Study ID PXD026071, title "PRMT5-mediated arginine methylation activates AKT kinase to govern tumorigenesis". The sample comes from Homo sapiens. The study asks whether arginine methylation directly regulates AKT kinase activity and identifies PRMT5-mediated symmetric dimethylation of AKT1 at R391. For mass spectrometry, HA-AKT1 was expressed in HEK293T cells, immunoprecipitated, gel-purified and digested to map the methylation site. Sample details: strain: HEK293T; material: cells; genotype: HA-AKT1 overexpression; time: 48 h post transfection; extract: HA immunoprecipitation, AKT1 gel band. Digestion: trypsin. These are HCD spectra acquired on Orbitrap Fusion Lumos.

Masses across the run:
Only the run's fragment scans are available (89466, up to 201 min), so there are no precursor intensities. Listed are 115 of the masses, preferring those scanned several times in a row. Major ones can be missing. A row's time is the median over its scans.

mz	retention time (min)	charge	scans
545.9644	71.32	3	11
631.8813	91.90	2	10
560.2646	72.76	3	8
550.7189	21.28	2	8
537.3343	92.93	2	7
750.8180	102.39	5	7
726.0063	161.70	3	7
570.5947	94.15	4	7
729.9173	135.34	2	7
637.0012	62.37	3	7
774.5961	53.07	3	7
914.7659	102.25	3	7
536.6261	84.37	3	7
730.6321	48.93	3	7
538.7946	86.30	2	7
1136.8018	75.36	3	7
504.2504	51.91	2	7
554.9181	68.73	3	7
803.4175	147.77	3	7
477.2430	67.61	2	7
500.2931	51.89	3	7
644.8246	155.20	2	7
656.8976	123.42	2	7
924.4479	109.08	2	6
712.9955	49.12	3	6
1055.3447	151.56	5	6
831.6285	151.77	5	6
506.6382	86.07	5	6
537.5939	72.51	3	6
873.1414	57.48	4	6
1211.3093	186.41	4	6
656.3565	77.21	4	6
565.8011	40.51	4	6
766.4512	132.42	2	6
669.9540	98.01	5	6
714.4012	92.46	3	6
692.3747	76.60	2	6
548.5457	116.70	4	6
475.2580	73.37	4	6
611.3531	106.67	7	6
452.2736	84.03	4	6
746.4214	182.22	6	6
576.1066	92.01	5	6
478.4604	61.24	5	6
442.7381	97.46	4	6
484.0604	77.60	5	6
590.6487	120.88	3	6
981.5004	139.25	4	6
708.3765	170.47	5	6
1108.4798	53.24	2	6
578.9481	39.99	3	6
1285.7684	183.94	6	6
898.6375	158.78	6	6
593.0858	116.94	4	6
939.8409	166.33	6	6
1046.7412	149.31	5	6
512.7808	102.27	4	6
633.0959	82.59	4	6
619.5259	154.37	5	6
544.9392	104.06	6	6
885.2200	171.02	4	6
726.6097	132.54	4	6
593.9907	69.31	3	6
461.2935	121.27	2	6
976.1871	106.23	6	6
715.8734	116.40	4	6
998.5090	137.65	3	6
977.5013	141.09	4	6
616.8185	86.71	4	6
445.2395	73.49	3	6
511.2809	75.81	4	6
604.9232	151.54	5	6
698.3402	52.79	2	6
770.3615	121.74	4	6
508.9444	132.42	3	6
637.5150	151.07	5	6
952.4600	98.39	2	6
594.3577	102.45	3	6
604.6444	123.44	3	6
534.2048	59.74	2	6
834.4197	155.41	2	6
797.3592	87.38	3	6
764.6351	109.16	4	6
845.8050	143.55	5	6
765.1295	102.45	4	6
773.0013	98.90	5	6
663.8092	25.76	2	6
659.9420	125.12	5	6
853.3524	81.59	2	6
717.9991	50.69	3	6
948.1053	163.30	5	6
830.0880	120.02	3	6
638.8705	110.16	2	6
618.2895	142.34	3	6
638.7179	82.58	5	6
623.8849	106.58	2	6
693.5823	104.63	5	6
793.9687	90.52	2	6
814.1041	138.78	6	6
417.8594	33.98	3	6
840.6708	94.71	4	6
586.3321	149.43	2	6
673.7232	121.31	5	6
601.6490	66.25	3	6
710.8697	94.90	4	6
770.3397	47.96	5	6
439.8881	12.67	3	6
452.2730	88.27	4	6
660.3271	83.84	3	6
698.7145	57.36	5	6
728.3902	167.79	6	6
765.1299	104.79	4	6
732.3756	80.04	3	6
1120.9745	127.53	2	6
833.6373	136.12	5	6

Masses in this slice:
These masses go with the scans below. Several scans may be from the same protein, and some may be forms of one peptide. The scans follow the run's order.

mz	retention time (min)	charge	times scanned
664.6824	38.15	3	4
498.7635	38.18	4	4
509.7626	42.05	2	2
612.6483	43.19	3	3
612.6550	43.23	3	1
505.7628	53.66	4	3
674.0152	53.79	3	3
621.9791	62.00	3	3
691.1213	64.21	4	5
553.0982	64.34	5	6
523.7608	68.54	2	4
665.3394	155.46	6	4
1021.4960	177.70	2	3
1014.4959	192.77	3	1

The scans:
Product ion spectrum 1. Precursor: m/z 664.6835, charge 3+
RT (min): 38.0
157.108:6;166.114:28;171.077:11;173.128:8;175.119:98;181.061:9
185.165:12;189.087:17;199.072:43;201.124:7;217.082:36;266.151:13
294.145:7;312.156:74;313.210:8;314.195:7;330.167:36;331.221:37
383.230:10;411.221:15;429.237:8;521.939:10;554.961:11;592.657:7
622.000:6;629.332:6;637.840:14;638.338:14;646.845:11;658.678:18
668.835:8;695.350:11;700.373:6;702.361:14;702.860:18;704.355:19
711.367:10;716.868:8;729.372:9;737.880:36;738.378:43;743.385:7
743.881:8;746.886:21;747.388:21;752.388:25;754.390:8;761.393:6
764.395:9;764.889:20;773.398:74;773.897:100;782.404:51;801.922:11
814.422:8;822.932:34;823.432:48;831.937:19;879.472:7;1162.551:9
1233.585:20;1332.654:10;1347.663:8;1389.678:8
Plausible peptides:
1) ESLVAAESGRKPYTGDRR 99%
Protein: GATOR2 complex protein WDR24 (WDR24, Q96S15)
Peak assignments:
mz,ion
157.11,y1-18
166.11,y2^2+
173.13,internal SL-28
175.12,y1
189.09,a2
199.07,b2-18
201.12,internal SL
217.08,b2
294.15,y5-17^2+
312.16,b3-18
313.21,y2-18
314.20,y2-17
330.17,b3
331.22,y2
411.22,b4-18
429.24,b4
554.96,y15^3+
592.66,y16^3+
637.84,y11-18^2+
638.34,y11-17^2+
646.85,y11^2+
658.68,prec-18^3+
702.36,y12-18^2+
702.86,y12-17^2+
711.37,y12^2+
737.88,y13-18^2+
738.38,y13-17^2+
746.89,y13^2+
747.39,y13^2+ M+1
764.89,b15-18^2+
773.40,y14-18^2+
773.90,b15^2+
782.40,y14^2+
822.93,y15-18^2+
823.43,y15-17^2+
831.94,y15^2+
879.47,y16-18^2+

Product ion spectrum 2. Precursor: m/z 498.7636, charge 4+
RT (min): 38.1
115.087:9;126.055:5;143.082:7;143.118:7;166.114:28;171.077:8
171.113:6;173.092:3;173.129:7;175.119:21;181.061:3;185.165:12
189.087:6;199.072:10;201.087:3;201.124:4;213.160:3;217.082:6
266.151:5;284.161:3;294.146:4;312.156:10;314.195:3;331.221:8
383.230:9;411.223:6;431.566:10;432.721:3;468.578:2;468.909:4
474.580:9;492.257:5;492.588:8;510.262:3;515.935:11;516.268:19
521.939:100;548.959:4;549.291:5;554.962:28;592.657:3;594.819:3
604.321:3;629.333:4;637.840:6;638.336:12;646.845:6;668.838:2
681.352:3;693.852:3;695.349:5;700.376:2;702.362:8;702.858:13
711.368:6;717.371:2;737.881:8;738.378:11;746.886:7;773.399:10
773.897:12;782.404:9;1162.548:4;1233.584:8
The same neutral mass as scan 1, at another charge and at about the same time. Recurring here: scan 1's y2, y2^2+, y11^2+, y12^2+, y13^2+, y14^2+, y15^3+ and y16^3+.
Plausible peptides:
1) ESLVAAESGRKPYTGDRR 99%
Protein: GATOR2 complex protein WDR24 (WDR24, Q96S15)
Peak assignments:
mz,ion
115.09,internal AA-28
143.08,internal AA
143.12,internal VA-28
166.11,y2^2+
171.11,internal VA
173.09,internal AE-28
173.13,internal SL-28
175.12,y1
185.17,internal LV-28
189.09,a2
199.07,b2-18
201.09,internal AE
201.12,internal SL
213.16,internal LV
217.08,b2
294.15,y5-17^2+
312.16,b3-18
314.20,y2-17
331.22,y2
411.22,b4-18
431.57,y11^3+
432.72,y7^2+
474.58,y12^3+
516.27,b15^3+
521.94,y14^3+
554.96,y15^3+
592.66,y16^3+
594.82,y10-17^2+
604.32,y5
637.84,y11-18^2+
638.34,y11-17^2+
646.85,y11^2+
702.36,y12-18^2+
702.86,y12-17^2+
711.37,y12^2+
737.88,y13-18^2+
738.38,y13-17^2+
746.89,y13^2+
773.40,y14-18^2+
773.90,b15^2+
782.40,y14^2+

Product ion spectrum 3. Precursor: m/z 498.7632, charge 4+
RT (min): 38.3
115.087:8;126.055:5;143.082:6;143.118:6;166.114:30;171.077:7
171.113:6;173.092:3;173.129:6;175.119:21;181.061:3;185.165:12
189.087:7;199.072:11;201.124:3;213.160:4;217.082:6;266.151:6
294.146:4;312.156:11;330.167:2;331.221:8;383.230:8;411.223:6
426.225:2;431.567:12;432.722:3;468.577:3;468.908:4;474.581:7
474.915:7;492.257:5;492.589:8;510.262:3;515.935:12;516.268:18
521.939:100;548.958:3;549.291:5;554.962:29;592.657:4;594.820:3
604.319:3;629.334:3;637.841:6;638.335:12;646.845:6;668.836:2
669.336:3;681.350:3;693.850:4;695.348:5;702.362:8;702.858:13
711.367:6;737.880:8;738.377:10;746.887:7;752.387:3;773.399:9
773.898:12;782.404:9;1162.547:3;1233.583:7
The same precursor as scan 2 and at about the same time. Shared peaks include scan 2's y11^3+, y12^2+, y12^3+, y13^2+, y14^2+, y14^3+, y15^3+ and y16^3+.
Plausible peptides:
1) ESLVAAESGRKPYTGDRR 99%
Protein: GATOR2 complex protein WDR24 (WDR24, Q96S15)
Peak assignments:
mz,ion
115.09,internal AA-28
143.08,internal AA
143.12,internal VA-28
166.11,y2^2+
171.11,internal VA
173.13,internal SL-28
175.12,y1
185.17,internal LV-28
189.09,a2
199.07,b2-18
201.12,internal SL
213.16,internal LV
217.08,b2
294.15,y5-17^2+
312.16,b3-18
330.17,b3
331.22,y2
411.22,b4-18
431.57,y11^3+
432.72,y7^2+
474.58,y12^3+
474.92,y12^3+ M+1
516.27,b15^3+
521.94,y14^3+
554.96,y15^3+
592.66,y16^3+
594.82,y10-17^2+
604.32,y5
637.84,y11-18^2+
638.34,y11-17^2+
646.85,y11^2+
702.36,y12-18^2+
702.86,y12-17^2+
711.37,y12^2+
737.88,y13-18^2+
738.38,y13-17^2+
746.89,y13^2+
773.40,y14-18^2+
773.90,b15^2+
782.40,y14^2+

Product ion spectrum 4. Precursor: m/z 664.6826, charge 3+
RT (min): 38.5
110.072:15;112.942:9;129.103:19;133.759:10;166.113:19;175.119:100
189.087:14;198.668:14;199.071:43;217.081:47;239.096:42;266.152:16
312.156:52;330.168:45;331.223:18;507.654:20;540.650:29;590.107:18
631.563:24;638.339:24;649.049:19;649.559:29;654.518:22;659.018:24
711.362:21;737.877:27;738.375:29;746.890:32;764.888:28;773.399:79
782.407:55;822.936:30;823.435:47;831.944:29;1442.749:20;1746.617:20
Same neutral mass as scan 2, in a different charge state and at about the same time. The peaks in common include scan 2's b2, y1, y2, y2^2+, y12^2+, y13^2+ and y14^2+.
Plausible peptides:
1) ESLVAAESGRKPYTGDRR 90%
Protein: GATOR2 complex protein WDR24 (WDR24, Q96S15)
Peak assignments:
mz,ion
166.11,y2^2+
175.12,y1
189.09,a2
199.07,b2-18
217.08,b2
312.16,b3-18
330.17,b3
331.22,y2
638.34,y11-17^2+
711.36,y12^2+
737.88,y13-18^2+
738.38,y13-17^2+
746.89,y13^2+
764.89,b15-18^2+
773.40,y14-18^2+
782.41,y14^2+
822.94,y15-18^2+
823.44,y15-17^2+
831.94,y15^2+

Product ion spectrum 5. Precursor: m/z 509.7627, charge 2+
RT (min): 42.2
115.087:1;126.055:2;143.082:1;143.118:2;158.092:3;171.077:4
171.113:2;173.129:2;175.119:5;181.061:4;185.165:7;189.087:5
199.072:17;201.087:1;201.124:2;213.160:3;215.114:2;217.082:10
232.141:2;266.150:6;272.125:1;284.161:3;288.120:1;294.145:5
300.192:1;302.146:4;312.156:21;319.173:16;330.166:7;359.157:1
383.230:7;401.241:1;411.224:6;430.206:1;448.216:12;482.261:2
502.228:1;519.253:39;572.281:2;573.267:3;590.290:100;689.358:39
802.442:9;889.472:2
Against scan 3, this peptide measures about 973.51 Da lighter. Recurring here: scan 3's b2, b3 and y1.
Plausible peptides:
1) ESLVAAESGR 99%
Protein: GATOR2 complex protein WDR24 (WDR24, Q96S15)
Peak assignments:
mz,ion
115.09,internal AA-28
143.08,internal AA
143.12,internal VA-28
158.09,y1-17
171.11,internal VA
173.13,internal SL-28
175.12,y1
185.17,internal LV-28
189.09,a2
199.07,b2-18
201.09,internal AE
201.12,internal SL
213.16,internal LV
215.11,y2-17
217.08,b2
232.14,y2
272.13,internal AAE
288.12,internal AES
300.19,internal SLV
302.15,y3-17
312.16,b3-18
319.17,y3
330.17,b3
359.16,internal AAES
411.22,b4-18
430.21,y4-18
448.22,y4
482.26,b5-18
502.23,y5-17
519.25,y5
572.28,y6-18
573.27,y6-17
590.29,y6
689.36,y7
802.44,y8
889.47,y9

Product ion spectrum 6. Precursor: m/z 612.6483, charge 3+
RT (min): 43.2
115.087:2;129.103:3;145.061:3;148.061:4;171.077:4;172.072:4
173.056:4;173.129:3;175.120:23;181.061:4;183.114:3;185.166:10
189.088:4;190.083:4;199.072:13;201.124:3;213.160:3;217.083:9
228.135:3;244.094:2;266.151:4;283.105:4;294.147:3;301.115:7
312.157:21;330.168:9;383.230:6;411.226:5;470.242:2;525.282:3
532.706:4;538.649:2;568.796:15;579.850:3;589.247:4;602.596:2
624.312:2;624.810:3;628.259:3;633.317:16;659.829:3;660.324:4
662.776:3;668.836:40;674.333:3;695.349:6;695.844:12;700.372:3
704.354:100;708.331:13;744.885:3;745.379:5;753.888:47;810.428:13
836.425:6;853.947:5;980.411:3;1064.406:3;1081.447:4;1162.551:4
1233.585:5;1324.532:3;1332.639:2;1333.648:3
Relative to scan 3, the neutral mass is about 156.10 Da lighter. Shared peaks include that scan's b2, b3 and y1. Shifted by that mass, divided by the ion's charge: that scan's y11^2+ to 568.80 (y10^2+ here), y12^2+ to 633.32 (y11^2+ here), y13^2+ to 668.84 (y12^2+ here), y14^2+ to 704.35 (y13^2+ here).
Plausible peptides:
1) ESLVAAESGRKPYTGDR 99%
Protein: GATOR2 complex protein WDR24 (WDR24, Q96S15)
Peak assignments:
mz,ion
145.06,internal SG
173.06,internal GD
173.13,internal SL-28
175.12,y1
183.11,internal SL-18
185.17,internal LV-28
189.09,a2
199.07,b2-18
201.12,internal SL
213.16,internal LV
217.08,b2
312.16,b3-18
330.17,b3
411.23,b4-18
525.28,y9^2+
568.80,y10^2+
624.31,y11-18^2+
624.81,y11-18^2+ M+1
633.32,y11^2+
659.83,y12-18^2+
660.32,y12-17^2+
668.84,y12^2+
695.35,y13-18^2+
695.84,y13-17^2+
704.35,y13^2+
708.33,y6
744.89,y14-18^2+
753.89,y14^2+
810.43,y15^2+
836.43,y7
853.95,y16^2+

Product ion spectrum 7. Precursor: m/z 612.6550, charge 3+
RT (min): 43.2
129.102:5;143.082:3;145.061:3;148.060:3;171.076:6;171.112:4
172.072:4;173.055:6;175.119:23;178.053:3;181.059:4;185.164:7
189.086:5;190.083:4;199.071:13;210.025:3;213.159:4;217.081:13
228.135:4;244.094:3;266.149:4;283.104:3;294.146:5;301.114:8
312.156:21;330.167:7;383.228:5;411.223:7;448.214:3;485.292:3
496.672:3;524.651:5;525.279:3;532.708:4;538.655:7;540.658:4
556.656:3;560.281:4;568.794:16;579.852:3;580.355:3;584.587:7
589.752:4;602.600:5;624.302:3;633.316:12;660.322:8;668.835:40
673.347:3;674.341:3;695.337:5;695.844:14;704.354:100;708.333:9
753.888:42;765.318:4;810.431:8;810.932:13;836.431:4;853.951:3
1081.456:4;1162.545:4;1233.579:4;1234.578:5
Same precursor as scan 6 and at about the same time. Shared peaks include scan 6's y9^2+, y10^2+, y11^2+, y12^2+, y13^2+, y14^2+, y15^2+ and y16^2+.
Plausible peptides:
1) ESLVAAESGRKPYTGDR 90%
Protein: GATOR2 complex protein WDR24 (WDR24, Q96S15)
Peak assignments:
mz,ion
143.08,internal AA
145.06,internal SG
171.11,internal VA
173.06,internal GD
175.12,y1
185.16,internal LV-28
189.09,a2
199.07,b2-18
213.16,internal LV
217.08,b2
312.16,b3-18
330.17,b3
411.22,b4-18
448.21,y4
525.28,y9^2+
560.28,y10-17^2+
568.79,y10^2+
633.32,y11^2+
660.32,y12-17^2+
668.84,y12^2+
695.84,y13-17^2+
704.35,y13^2+
708.33,y6
753.89,y14^2+
810.43,y15^2+
810.93,y15^2+ M+1
836.43,y7
853.95,y16^2+

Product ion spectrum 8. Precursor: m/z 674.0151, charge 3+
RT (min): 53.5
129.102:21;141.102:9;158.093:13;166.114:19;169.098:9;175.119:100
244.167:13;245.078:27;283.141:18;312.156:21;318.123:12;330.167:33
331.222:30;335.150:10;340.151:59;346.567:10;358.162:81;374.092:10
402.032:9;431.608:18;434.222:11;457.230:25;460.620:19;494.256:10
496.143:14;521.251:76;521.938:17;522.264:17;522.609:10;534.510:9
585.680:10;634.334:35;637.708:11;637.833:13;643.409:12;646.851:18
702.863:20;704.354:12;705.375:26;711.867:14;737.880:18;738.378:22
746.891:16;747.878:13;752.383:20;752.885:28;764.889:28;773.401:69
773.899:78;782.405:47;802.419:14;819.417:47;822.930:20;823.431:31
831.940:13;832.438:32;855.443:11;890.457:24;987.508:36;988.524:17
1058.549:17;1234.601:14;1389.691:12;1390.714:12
Plausible peptides:
1) [Formyl]-ESLVAAESGRKPYTGDRR 35%
2) another sequence or form 65%
Protein: GATOR2 complex protein WDR24 (WDR24, Q96S15), if the peptide is right
Peak assignments:
mz,ion
158.09,y1-17
166.11,y2^2+
175.12,y1
245.08,b2
330.17,a3
331.22,y2
340.15,b3-18
358.16,b3
457.23,b4
646.85,y11^2+
702.86,y12-17^2+
737.88,y13-18^2+
738.38,y13-17^2+
746.89,y13^2+
773.40,y14-18^2+
773.90,y14-17^2+
782.41,y14^2+
822.93,y15-18^2+
823.43,y15-17^2+
831.94,y15^2+

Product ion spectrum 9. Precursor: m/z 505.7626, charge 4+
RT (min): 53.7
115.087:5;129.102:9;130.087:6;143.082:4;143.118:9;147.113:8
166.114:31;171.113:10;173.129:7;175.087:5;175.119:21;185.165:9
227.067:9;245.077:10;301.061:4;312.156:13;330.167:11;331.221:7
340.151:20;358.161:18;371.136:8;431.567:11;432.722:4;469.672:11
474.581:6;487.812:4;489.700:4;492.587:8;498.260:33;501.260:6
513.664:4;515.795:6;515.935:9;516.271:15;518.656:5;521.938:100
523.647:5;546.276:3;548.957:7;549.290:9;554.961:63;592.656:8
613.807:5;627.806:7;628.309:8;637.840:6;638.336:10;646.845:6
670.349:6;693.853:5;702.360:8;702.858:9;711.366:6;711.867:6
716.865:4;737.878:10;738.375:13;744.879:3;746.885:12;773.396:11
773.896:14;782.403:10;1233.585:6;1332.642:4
Against scan 1, this peptide measures about 27.99 Da heavier. The peaks in common include that scan's y2, y2^2+, y11^2+, y12^2+, y13^2+, y14^2+, y15^3+ and y16^3+. Moved by the same mass: scan 1's b2 to 245.08, b3 to 358.16.
Plausible peptides:
1) [Formyl]-ESLVAAESGRKPYTGDRR 80%
2) ES[Formyl]LVAAESGRKPYTGDRR 5%
These differ only in where the modification sits.
Protein: GATOR2 complex protein WDR24 (WDR24, Q96S15)
Peak assignments, assuming the first:
mz,ion
115.09,internal AA-28
143.08,internal AA
143.12,internal VA-28
166.11,y2^2+
171.11,internal VA
175.12,y1
227.07,b2-18
245.08,b2
330.17,a3
331.22,y2
340.15,b3-18
358.16,b3
431.57,y11^3+
432.72,y7^2+
474.58,y12^3+
498.26,y13^3+
501.26,prec-18^4+
521.94,y14^3+
554.96,y15^3+
592.66,y16^3+
637.84,y11-18^2+
638.34,y11-17^2+
646.85,y11^2+
702.36,y12-18^2+
702.86,y12-17^2+
711.37,y12^2+
711.87,y12^2+ M+1
737.88,y13-18^2+
738.38,y13-17^2+
746.89,y13^2+
773.40,y14-18^2+
773.90,y14-17^2+
782.40,y14^2+

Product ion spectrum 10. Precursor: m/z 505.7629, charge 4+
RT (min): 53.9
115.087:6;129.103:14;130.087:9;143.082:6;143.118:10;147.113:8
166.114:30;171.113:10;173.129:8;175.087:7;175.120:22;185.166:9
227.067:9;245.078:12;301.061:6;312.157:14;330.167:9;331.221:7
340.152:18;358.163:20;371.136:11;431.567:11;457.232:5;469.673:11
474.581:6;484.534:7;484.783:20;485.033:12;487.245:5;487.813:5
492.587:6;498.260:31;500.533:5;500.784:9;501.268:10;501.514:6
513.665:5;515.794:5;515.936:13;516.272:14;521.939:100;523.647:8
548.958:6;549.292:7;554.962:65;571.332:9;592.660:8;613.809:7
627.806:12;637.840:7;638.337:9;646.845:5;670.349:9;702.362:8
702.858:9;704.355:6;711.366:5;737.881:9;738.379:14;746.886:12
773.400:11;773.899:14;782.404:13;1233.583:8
Plausible peptides:
1) [Formyl]-ESLVAAESGRKPYTGDRR 35%
2) another sequence or form 65%
Protein: GATOR2 complex protein WDR24 (WDR24, Q96S15), if the peptide is right
Peak assignments:
mz,ion
115.09,internal AA-28
143.08,internal AA
143.12,internal VA-28
166.11,y2^2+
171.11,internal VA
175.12,y1
227.07,b2-18
245.08,b2
330.17,a3
331.22,y2
340.15,b3-18
358.16,b3
431.57,y11^3+
457.23,b4
474.58,y12^3+
498.26,y13^3+
521.94,y14^3+
554.96,y15^3+
592.66,y16^3+
637.84,y11-18^2+
638.34,y11-17^2+
646.85,y11^2+
702.36,y12-18^2+
702.86,y12-17^2+
711.37,y12^2+
737.88,y13-18^2+
738.38,y13-17^2+
746.89,y13^2+
773.40,y14-18^2+
773.90,y14-17^2+
782.40,y14^2+

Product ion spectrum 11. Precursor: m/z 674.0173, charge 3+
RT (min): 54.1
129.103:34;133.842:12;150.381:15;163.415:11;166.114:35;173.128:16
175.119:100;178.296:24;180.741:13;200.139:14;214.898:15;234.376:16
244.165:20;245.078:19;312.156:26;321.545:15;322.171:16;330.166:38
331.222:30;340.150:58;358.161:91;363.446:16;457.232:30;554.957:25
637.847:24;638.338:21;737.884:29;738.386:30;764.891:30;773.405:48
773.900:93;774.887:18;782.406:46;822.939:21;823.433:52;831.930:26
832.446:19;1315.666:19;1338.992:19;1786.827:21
Plausible peptides:
1) [Formyl]-ESLVAAESGRKPYTGDRR 40%
2) another sequence or form 60%
Protein: GATOR2 complex protein WDR24 (WDR24, Q96S15), if the peptide is right
Peak assignments:
mz,ion
166.11,y2^2+
175.12,y1
245.08,b2
330.17,a3
331.22,y2
340.15,b3-18
358.16,b3
457.23,b4
637.85,y11-18^2+
638.34,y11-17^2+
737.88,y13-18^2+
738.39,y13-18^2+ M+1
773.41,y14-18^2+
773.90,y14-17^2+
782.41,y14^2+
822.94,y15-18^2+
823.43,y15-17^2+
831.93,y15^2+

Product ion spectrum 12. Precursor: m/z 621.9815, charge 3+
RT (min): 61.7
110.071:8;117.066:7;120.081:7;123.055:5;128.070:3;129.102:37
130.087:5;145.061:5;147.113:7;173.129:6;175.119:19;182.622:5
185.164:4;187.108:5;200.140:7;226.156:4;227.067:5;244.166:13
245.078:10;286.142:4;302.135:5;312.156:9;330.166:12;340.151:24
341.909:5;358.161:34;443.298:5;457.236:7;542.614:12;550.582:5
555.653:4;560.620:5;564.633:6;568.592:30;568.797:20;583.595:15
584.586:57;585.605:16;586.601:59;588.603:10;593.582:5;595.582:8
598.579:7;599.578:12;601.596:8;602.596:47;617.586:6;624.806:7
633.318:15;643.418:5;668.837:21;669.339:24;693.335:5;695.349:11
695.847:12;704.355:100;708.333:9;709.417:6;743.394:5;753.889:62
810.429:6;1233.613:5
Compared with scan 7, the neutral mass is about 27.98 Da heavier. Recurring here: that scan's y1, y6, y10^2+, y11^2+, y12^2+, y13^2+, y14^2+ and y15^2+.
Plausible peptides:
1) [Formyl]-ESLVAAESGRKPYTGDR 55%
2) ES[Formyl]LVAAESGRKPYTGDR 30%
3) another sequence or form 15%
These differ only in where the modification sits.
Protein: GATOR2 complex protein WDR24 (WDR24, Q96S15)
Peak assignments, assuming the first:
mz,ion
117.07,internal SG-28
145.06,internal SG
175.12,y1
226.16,internal KP
227.07,b2-18
245.08,b2
330.17,a3
340.15,b3-18
358.16,b3
568.80,y10^2+
624.81,y11-17^2+
633.32,y11^2+
668.84,y12^2+
669.34,y12^2+ M+1
695.35,y13-18^2+
695.85,y13-17^2+
704.36,y13^2+
708.33,y6
753.89,y14^2+
810.43,y15^2+

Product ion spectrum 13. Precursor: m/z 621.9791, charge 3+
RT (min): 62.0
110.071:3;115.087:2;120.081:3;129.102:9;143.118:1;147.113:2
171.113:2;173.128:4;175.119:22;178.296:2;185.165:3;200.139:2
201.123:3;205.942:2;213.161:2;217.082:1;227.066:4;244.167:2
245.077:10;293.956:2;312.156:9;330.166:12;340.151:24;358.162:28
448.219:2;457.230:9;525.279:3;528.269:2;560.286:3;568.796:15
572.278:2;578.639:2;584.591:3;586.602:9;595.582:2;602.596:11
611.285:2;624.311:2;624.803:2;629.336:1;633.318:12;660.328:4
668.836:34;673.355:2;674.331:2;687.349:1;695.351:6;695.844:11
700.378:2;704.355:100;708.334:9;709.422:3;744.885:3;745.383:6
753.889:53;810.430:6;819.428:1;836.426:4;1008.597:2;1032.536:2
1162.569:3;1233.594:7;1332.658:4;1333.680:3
Relative to scan 7, this peptide measures about 27.97 Da heavier. Recurring here: scan 7's y7, y9^2+, y10^2+, y11^2+, y12^2+, y13^2+, y14^2+ and y15^2+.
Plausible peptides:
1) [Formyl]-ESLVAAESGRKPYTGDR 80%
2) ES[Formyl]LVAAESGRKPYTGDR 10%
These differ only in where the modification sits.
Protein: GATOR2 complex protein WDR24 (WDR24, Q96S15)
Peak assignments, assuming the first:
mz,ion
143.12,internal VA-28
171.11,internal VA
173.13,internal SL-28
175.12,y1
185.17,internal LV-28
201.12,internal SL
213.16,internal LV
217.08,a2
227.07,b2-18
245.08,b2
330.17,a3
340.15,b3-18
358.16,b3
448.22,y4
457.23,b4
525.28,y9^2+
528.27,b5
560.29,y10-17^2+
568.80,y10^2+
611.29,y5
624.31,y11-18^2+
624.80,y11-17^2+
633.32,y11^2+
660.33,y12-17^2+
668.84,y12^2+
695.35,y13-18^2+
695.84,y13-17^2+
704.36,y13^2+
708.33,y6
744.89,y14-18^2+
745.38,y14-17^2+
753.89,y14^2+
810.43,y15^2+
836.43,y7
1032.54,y9-17

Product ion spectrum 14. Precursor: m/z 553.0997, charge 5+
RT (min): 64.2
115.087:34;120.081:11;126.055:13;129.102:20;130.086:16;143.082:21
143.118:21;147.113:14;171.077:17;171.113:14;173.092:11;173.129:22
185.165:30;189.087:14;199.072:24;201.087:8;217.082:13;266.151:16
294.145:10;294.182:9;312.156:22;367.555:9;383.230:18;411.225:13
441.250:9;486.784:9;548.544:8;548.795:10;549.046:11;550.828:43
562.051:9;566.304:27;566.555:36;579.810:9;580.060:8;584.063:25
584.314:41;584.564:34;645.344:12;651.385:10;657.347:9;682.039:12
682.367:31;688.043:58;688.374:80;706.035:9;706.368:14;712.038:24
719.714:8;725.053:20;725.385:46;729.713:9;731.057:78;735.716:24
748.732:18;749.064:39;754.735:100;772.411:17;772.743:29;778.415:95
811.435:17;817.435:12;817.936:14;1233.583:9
Against scan 1, the neutral mass is about 769.43 Da heavier. Recurring here: scan 1's b2. Moved by the same mass, divided by the ion's charge: that scan's y2^2+ to 550.83 (y8^2+ here), y15^3+ to 811.44 (y21^3+ here).
Plausible peptides:
1) ESLVAAESGRKPYTGDRRHPIFFK 99%
Protein: GATOR2 complex protein WDR24 (WDR24, Q96S15)
Peak assignments:
mz,ion
120.08,imm(F)
129.10,y1-18
130.09,y1-17
147.11,y1
189.09,a2
199.07,b2-18
217.08,b2
294.18,y2
312.16,b3-18
367.56,y8^3+
411.23,b4-18
441.25,y3
550.83,y8^2+
651.39,y5
688.04,y17^3+
688.37,y17^3+ M+1
731.06,y18^3+
754.74,y19^3+
778.42,y20^3+
811.44,y21^3+
817.44,y13^2+
817.94,y13^2+ M+1

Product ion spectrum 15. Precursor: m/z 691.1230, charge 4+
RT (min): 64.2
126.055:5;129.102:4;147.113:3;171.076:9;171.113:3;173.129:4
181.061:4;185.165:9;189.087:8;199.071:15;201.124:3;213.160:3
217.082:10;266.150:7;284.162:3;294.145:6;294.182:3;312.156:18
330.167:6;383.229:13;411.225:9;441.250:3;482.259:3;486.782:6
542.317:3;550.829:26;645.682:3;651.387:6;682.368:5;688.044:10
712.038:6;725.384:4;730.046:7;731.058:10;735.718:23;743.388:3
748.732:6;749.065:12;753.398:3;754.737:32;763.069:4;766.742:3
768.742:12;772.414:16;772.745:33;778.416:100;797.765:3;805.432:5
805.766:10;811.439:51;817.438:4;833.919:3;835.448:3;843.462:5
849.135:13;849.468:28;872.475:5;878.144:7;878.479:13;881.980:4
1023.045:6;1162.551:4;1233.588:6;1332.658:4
The same neutral mass as scan 14, in a different charge state and at about the same time. Recurring here: scan 14's y5, y8^2+, y13^2+, y17^3+, y18^3+, y19^3+, y20^3+ and y21^3+.
Plausible peptides:
1) ESLVAAESGRKPYTGDRRHPIFFK 99%
Protein: GATOR2 complex protein WDR24 (WDR24, Q96S15)
Peak assignments:
mz,ion
129.10,y1-18
147.11,y1
171.11,internal VA
173.13,internal SL-28
185.17,internal LV-28
189.09,a2
199.07,b2-18
201.12,internal SL
213.16,internal LV
217.08,b2
294.18,y2
312.16,b3-18
330.17,b3
411.23,b4-18
441.25,y3
482.26,b5-18
542.32,y8-17^2+
550.83,y8^2+
651.39,y5
688.04,y17^3+
731.06,y18^3+
754.74,y19^3+
778.42,y20^3+
811.44,y21^3+
817.44,y13^2+
849.14,y22^3+
849.47,y22^3+ M+1
872.48,y14-18^2+
878.14,y23^3+
878.48,y23^3+ M+1
1023.05,y17-17^2+

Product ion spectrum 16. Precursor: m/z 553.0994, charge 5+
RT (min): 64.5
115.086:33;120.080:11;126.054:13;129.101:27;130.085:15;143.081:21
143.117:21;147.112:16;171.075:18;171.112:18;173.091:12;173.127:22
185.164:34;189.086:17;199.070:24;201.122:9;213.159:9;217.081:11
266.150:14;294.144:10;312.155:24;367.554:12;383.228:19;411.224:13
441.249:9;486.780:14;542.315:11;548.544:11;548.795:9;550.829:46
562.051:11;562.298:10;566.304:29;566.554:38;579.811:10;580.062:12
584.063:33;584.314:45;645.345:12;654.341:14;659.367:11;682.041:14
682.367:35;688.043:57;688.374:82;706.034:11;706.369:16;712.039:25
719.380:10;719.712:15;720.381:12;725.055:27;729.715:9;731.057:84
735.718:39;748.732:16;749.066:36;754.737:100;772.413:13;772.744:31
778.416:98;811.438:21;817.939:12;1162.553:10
Same precursor as scan 14 and at about the same time. Recurring here: that scan's y3, y8^2+, y8^3+, y17^3+, y18^3+, y19^3+, y20^3+ and y21^3+.
Plausible peptides:
1) ESLVAAESGRKPYTGDRRHPIFFK 90%
Protein: GATOR2 complex protein WDR24 (WDR24, Q96S15)
Peak assignments:
mz,ion
120.08,imm(F)
129.10,y1-18
130.09,y1-17
147.11,y1
189.09,a2
199.07,b2-18
217.08,b2
312.16,b3-18
367.55,y8^3+
411.22,b4-18
441.25,y3
542.32,y8-17^2+
550.83,y8^2+
688.04,y17^3+
688.37,y17^3+ M+1
731.06,y18^3+
754.74,y19^3+
778.42,y20^3+
811.44,y21^3+

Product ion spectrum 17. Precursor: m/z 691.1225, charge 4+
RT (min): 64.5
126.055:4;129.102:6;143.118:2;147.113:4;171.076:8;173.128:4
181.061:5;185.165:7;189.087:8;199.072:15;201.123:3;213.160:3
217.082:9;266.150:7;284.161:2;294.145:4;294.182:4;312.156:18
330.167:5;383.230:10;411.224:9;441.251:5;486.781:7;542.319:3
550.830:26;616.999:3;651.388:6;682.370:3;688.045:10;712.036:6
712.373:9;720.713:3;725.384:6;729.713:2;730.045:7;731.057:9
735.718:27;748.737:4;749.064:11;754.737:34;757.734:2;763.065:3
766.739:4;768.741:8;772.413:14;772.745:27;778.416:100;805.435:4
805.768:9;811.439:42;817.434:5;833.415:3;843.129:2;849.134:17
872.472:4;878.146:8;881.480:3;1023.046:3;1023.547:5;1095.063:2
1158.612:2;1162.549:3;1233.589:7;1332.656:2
Same neutral mass as scan 16, in a different charge state and at about the same time. The peaks in common include scan 16's y1, y3, y8^2+, y17^3+, y18^3+, y19^3+, y20^3+ and y21^3+.
Plausible peptides:
1) ESLVAAESGRKPYTGDRRHPIFFK 99%
Protein: GATOR2 complex protein WDR24 (WDR24, Q96S15)
Peak assignments:
mz,ion
129.10,y1-18
147.11,y1
173.13,internal SL-28
185.17,internal LV-28
189.09,a2
199.07,b2-18
201.12,internal SL
213.16,internal LV
217.08,b2
294.18,y2
312.16,b3-18
330.17,b3
411.22,b4-18
441.25,y3
542.32,y8-17^2+
550.83,y8^2+
651.39,y5
688.05,y17^3+
731.06,y18^3+
754.74,y19^3+
778.42,y20^3+
811.44,y21^3+
817.43,y13^2+
849.13,y22^3+
872.47,y14-18^2+
878.15,y23^3+
881.48,y14^2+
1023.05,y17-17^2+
1023.55,y17-17^2+ M+1
1158.61,y20-17^2+

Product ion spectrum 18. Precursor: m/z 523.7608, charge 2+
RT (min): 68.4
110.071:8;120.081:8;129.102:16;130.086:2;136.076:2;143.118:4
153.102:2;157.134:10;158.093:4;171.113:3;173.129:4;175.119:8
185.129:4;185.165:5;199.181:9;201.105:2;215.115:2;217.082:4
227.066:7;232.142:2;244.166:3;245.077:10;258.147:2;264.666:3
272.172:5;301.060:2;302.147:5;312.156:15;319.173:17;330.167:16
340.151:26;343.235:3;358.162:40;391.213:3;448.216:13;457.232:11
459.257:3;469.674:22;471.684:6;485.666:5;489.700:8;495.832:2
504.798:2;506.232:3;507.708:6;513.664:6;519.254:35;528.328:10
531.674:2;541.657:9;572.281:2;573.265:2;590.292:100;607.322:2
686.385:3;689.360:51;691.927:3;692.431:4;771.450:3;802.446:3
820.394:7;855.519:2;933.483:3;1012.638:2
Compared with scan 5, the neutral mass is about 28.00 Da heavier. Recurring here: scan 5's y1, y2, y3, y4, y5, y6, y7 and y8. Moved by the same mass: that scan's b2 to 245.08, b3 to 358.16.
Plausible peptides:
1) [Formyl]-ESLVAAESGR 85%
2) ES[Formyl]LVAAESGR 5%
These differ only in where the modification sits.
Protein: GATOR2 complex protein WDR24 (WDR24, Q96S15)
Peak assignments, assuming the first:
mz,ion
143.12,internal VA-28
158.09,y1-17
171.11,internal VA
175.12,y1
215.12,y2-17
217.08,a2
227.07,b2-18
232.14,y2
245.08,b2
302.15,y3-17
319.17,y3
330.17,a3
340.15,b3-18
358.16,b3
448.22,y4
457.23,b4
519.25,y5
572.28,y6-18
573.27,y6-17
590.29,y6
689.36,y7
802.45,y8

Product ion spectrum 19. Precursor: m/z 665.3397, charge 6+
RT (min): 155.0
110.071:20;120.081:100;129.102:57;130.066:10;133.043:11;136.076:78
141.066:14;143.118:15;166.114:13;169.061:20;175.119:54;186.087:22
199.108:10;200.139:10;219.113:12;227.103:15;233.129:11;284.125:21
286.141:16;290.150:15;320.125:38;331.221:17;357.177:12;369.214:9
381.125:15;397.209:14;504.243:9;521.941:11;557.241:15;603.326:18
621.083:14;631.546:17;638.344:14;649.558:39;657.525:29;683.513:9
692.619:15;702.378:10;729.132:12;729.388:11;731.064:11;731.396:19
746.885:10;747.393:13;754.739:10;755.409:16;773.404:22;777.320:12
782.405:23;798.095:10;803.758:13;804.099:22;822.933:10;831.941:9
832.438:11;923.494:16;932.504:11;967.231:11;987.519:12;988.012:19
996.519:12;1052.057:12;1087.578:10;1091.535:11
Compared with scan 1, the neutral mass is about 1994.97 Da heavier. Recurring here: that scan's y1, y2, y2^2+, y13^2+, y14^2+ and y15^2+.
Plausible peptides:
1) ANPEGLC[Carbamidomethyl]YGLFGDLAFAAKESLVAAESGRKPYTGDRR 90%
Protein: GATOR2 complex protein WDR24 (WDR24, Q96S15)
Peak assignments:
mz,ion
120.08,imm(F)
133.04,imm(C(cam))
136.08,imm(Y)
166.11,y2^2+
169.06,b2-17
175.12,y1
186.09,b2
199.11,internal PE-28
200.14,internal AK
219.11,internal AF
227.10,internal PE
284.13,internal PEG
286.14,internal GDL
290.15,internal AFA
320.13,internal FGD
331.22,y2
357.18,internal GDLA
381.13,internal C[Carbamidomethyl]YG
397.21,internal PEGL
521.94,y14^3+
557.24,internal PEGLC[Carbamidomethyl]
603.33,y10^2+
731.06,y20^3+
731.40,y20^3+ M+1
746.89,y13^2+
747.39,y13^2+ M+1
754.74,y21^3+
773.40,y14-18^2+
782.41,y14^2+
803.76,y22^3+
804.10,y22^3+ M+1
822.93,y15-18^2+
831.94,y15^2+
832.44,y15^2+ M+1
923.49,y17-17^2+
987.52,y18-18^2+
988.01,y18-17^2+
996.52,y18^2+
1052.06,y19-17^2+
1087.58,y20-17^2+

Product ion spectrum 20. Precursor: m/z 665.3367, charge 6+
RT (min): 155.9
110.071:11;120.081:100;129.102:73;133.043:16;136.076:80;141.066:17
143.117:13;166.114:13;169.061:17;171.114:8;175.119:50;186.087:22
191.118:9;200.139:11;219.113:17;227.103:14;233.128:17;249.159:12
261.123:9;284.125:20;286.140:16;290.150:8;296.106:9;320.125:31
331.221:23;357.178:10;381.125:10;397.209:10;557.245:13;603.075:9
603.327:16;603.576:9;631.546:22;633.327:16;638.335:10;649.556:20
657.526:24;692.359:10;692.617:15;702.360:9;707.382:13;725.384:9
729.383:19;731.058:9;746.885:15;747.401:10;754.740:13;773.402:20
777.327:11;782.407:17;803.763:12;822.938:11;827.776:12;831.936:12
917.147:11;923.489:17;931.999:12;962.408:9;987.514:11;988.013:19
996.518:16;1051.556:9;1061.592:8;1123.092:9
Same precursor as scan 19. The peaks in common include that scan's y10^2+, y13^2+, y14^2+, y15^2+, y18^2+, y20^3+, y21^3+ and y22^3+.
Plausible peptides:
1) ANPEGLC[Carbamidomethyl]YGLFGDLAFAAKESLVAAESGRKPYTGDRR 90%
Protein: GATOR2 complex protein WDR24 (WDR24, Q96S15)
Peak assignments:
mz,ion
120.08,imm(F)
133.04,imm(C(cam))
136.08,imm(Y)
143.12,internal GL-28
166.11,y2^2+
169.06,b2-17
171.11,internal GL
175.12,y1
186.09,b2
191.12,internal AF-28
200.14,internal AK
219.11,internal AF
227.10,internal PE
233.13,internal PY-28
261.12,internal PY
284.13,internal PEG
286.14,internal GDL
290.15,internal AFA
320.13,internal FGD
331.22,y2
357.18,internal GDLA
381.13,internal C[Carbamidomethyl]YG
397.21,internal PEGL
603.33,y10^2+
638.34,y11-17^2+
702.36,y12-18^2+
707.38,y19^3+
731.06,y20^3+
746.89,y13^2+
754.74,y21^3+
773.40,y14-18^2+
782.41,y14^2+
803.76,y22^3+
822.94,y15-18^2+
831.94,y15^2+
923.49,y17-17^2+
932.00,y17^2+
962.41,b9
987.51,y18-18^2+
988.01,y18-17^2+
996.52,y18^2+
1051.56,y19-18^2+
1123.09,y21-17^2+

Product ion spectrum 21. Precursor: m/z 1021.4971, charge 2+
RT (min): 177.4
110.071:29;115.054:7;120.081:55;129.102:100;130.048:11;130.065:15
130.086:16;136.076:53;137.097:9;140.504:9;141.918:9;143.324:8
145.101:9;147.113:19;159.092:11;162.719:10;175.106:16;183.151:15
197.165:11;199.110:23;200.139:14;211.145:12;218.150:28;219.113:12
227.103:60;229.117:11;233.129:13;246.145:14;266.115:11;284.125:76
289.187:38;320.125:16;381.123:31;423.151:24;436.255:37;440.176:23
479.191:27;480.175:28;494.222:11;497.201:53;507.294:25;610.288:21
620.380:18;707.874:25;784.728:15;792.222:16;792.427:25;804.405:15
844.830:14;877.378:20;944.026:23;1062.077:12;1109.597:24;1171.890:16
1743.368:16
Plausible peptides:
1) [Formyl]-ANPEGLC[Carbamidomethyl]YGLFGDLAFAAK 75%
2) another sequence or form 25%
Protein: GATOR2 complex protein WDR24 (WDR24, Q96S15), if the peptide is right
Peak assignments:
mz,ion
120.08,imm(F)
129.10,y1-18
130.09,y1-17
136.08,imm(Y)
147.11,y1
199.11,internal PE-28
200.14,y2-18
218.15,y2
219.11,internal AF
227.10,internal PE
229.12,internal DL
266.12,internal PEG-18
284.13,internal PEG
289.19,y3
320.13,internal FGD
381.12,internal C[Carbamidomethyl]YG
423.15,b4-17
436.26,y4
440.18,b4
479.19,b5-18
480.18,b5-17
497.20,b5
507.29,y5
610.29,b6
620.38,y6
792.43,y8
1109.60,y11

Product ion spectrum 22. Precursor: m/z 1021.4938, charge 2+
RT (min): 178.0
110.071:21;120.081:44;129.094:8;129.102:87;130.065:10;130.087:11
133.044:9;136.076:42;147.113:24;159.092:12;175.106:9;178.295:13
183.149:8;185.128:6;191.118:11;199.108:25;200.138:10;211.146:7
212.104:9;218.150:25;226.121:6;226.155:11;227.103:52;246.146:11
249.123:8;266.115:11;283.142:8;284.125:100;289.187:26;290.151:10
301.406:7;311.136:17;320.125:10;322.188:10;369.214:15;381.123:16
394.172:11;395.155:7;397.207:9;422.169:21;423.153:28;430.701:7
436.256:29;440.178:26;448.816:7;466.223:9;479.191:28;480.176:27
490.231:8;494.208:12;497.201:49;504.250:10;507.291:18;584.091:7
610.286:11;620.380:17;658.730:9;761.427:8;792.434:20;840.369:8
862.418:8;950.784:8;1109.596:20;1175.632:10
Plausible peptides:
1) [Formyl]-ANPEGLC[Carbamidomethyl]YGLFGDLAFAAK 80%
2) another sequence or form 20%
Protein: GATOR2 complex protein WDR24 (WDR24, Q96S15), if the peptide is right
Peak assignments:
mz,ion
120.08,imm(F)
129.10,y1-18
130.09,y1-17
133.04,imm(C(cam))
136.08,imm(Y)
147.11,y1
185.13,internal LA
199.11,internal PE-28
200.14,y2-18
212.10,internal NP
218.15,y2
227.10,internal PE
266.12,internal PEG-18
283.14,a3
284.13,internal PEG
289.19,y3
290.15,internal AFA
311.14,b3
320.13,internal FGD
381.12,internal C[Carbamidomethyl]YG
397.21,internal PEGL
422.17,b4-18
423.15,b4-17
436.26,y4
440.18,b4
479.19,b5-18
480.18,b5-17
494.21,internal GLC[Carbamidomethyl]Y
497.20,b5
507.29,y5
610.29,b6
620.38,y6
792.43,y8
1109.60,y11

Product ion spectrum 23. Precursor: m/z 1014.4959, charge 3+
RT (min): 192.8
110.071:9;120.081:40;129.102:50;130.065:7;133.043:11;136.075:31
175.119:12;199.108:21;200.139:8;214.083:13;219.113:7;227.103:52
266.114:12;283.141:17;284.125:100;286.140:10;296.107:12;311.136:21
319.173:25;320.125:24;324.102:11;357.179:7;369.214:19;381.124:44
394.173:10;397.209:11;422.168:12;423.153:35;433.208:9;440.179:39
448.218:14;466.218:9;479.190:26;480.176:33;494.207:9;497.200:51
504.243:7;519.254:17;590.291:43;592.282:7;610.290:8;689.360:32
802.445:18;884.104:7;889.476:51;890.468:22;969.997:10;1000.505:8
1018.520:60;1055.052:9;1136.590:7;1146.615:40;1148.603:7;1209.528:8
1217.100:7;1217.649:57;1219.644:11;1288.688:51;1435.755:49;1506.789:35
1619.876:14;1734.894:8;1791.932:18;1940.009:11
Against scan 18, this peptide measures about 1994.96 Da heavier. Recurring here: scan 18's y1, y3, y4, y5, y6, y7 and y8.
Plausible peptides:
1) [Formyl]-ANPEGLC[Carbamidomethyl]YGLFGDLAFAAKESLVAAESGR 90%
Protein: GATOR2 complex protein WDR24 (WDR24, Q96S15)
Peak assignments:
mz,ion
120.08,imm(F)
133.04,imm(C(cam))
136.08,imm(Y)
175.12,y1
199.11,internal PE-28
200.14,internal AK
214.08,b2
219.11,internal AF
227.10,internal PE
266.11,internal PEG-18
283.14,a3
284.13,internal PEG
286.14,internal GDL
296.11,internal C[Carbamidomethyl]Y-28
311.14,b3
319.17,y3
320.13,internal FGD
324.10,internal C[Carbamidomethyl]Y
357.18,internal GDLA
381.12,internal C[Carbamidomethyl]YG
397.21,internal PEGL
422.17,b4-18
423.15,b4-17
433.21,internal LFGD
440.18,b4
448.22,y4
479.19,b5-18
480.18,b5-17
494.21,internal GLC[Carbamidomethyl]Y
497.20,b5
519.25,y5
590.29,y6
610.29,b6
689.36,y7
802.45,y8
889.48,y9
970.00,y19^2+
1000.51,y10-18
1018.52,y10
1055.05,y21^2+
1136.59,y22^2+
1146.62,y11
1217.65,y12
1288.69,y13
1435.76,y14
1506.79,y15
1619.88,y16
1734.89,y17
1791.93,y18

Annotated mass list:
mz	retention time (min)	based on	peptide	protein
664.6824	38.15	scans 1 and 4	ESLVAAESGRKPYTGDRR	WDR24
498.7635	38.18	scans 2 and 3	ESLVAAESGRKPYTGDRR	WDR24
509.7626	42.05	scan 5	ESLVAAESGR	WDR24
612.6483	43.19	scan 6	ESLVAAESGRKPYTGDR	WDR24
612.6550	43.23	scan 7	ESLVAAESGRKPYTGDR	WDR24
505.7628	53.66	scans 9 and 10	[Formyl]-ESLVAAESGRKPYTGDRR (site uncertain)	WDR24
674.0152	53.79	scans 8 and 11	[Formyl]-ESLVAAESGRKPYTGDRR (only a guess)	WDR24, if the peptide is right
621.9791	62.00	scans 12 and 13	[Formyl]-ESLVAAESGRKPYTGDR (site uncertain)	WDR24
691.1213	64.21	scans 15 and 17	ESLVAAESGRKPYTGDRRHPIFFK	WDR24
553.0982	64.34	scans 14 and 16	ESLVAAESGRKPYTGDRRHPIFFK	WDR24
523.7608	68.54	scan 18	[Formyl]-ESLVAAESGR (site uncertain)	WDR24
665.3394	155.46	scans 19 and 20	ANPEGLC[Carbamidomethyl]YGLFGDLAFAAKESLVAAESGRKPYTGDRR	WDR24
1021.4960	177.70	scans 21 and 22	[Formyl]-ANPEGLC[Carbamidomethyl]YGLFGDLAFAAK (uncertain)	WDR24, if the peptide is right
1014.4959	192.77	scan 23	[Formyl]-ANPEGLC[Carbamidomethyl]YGLFGDLAFAAKESLVAAESGR	WDR24

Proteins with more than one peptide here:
- Scans 1, 2, 3, 4, 5, 6, 7, 9, 12, 13, 14, 15, 16, 17, 18, 19, 20 and 23: 6 peptides of GATOR2 complex protein WDR24 (WDR24, Q96S15). These scans cover residues 338-380 of its 790 residues. Scans 8, 10, 11, 21 and 22 may belong here too.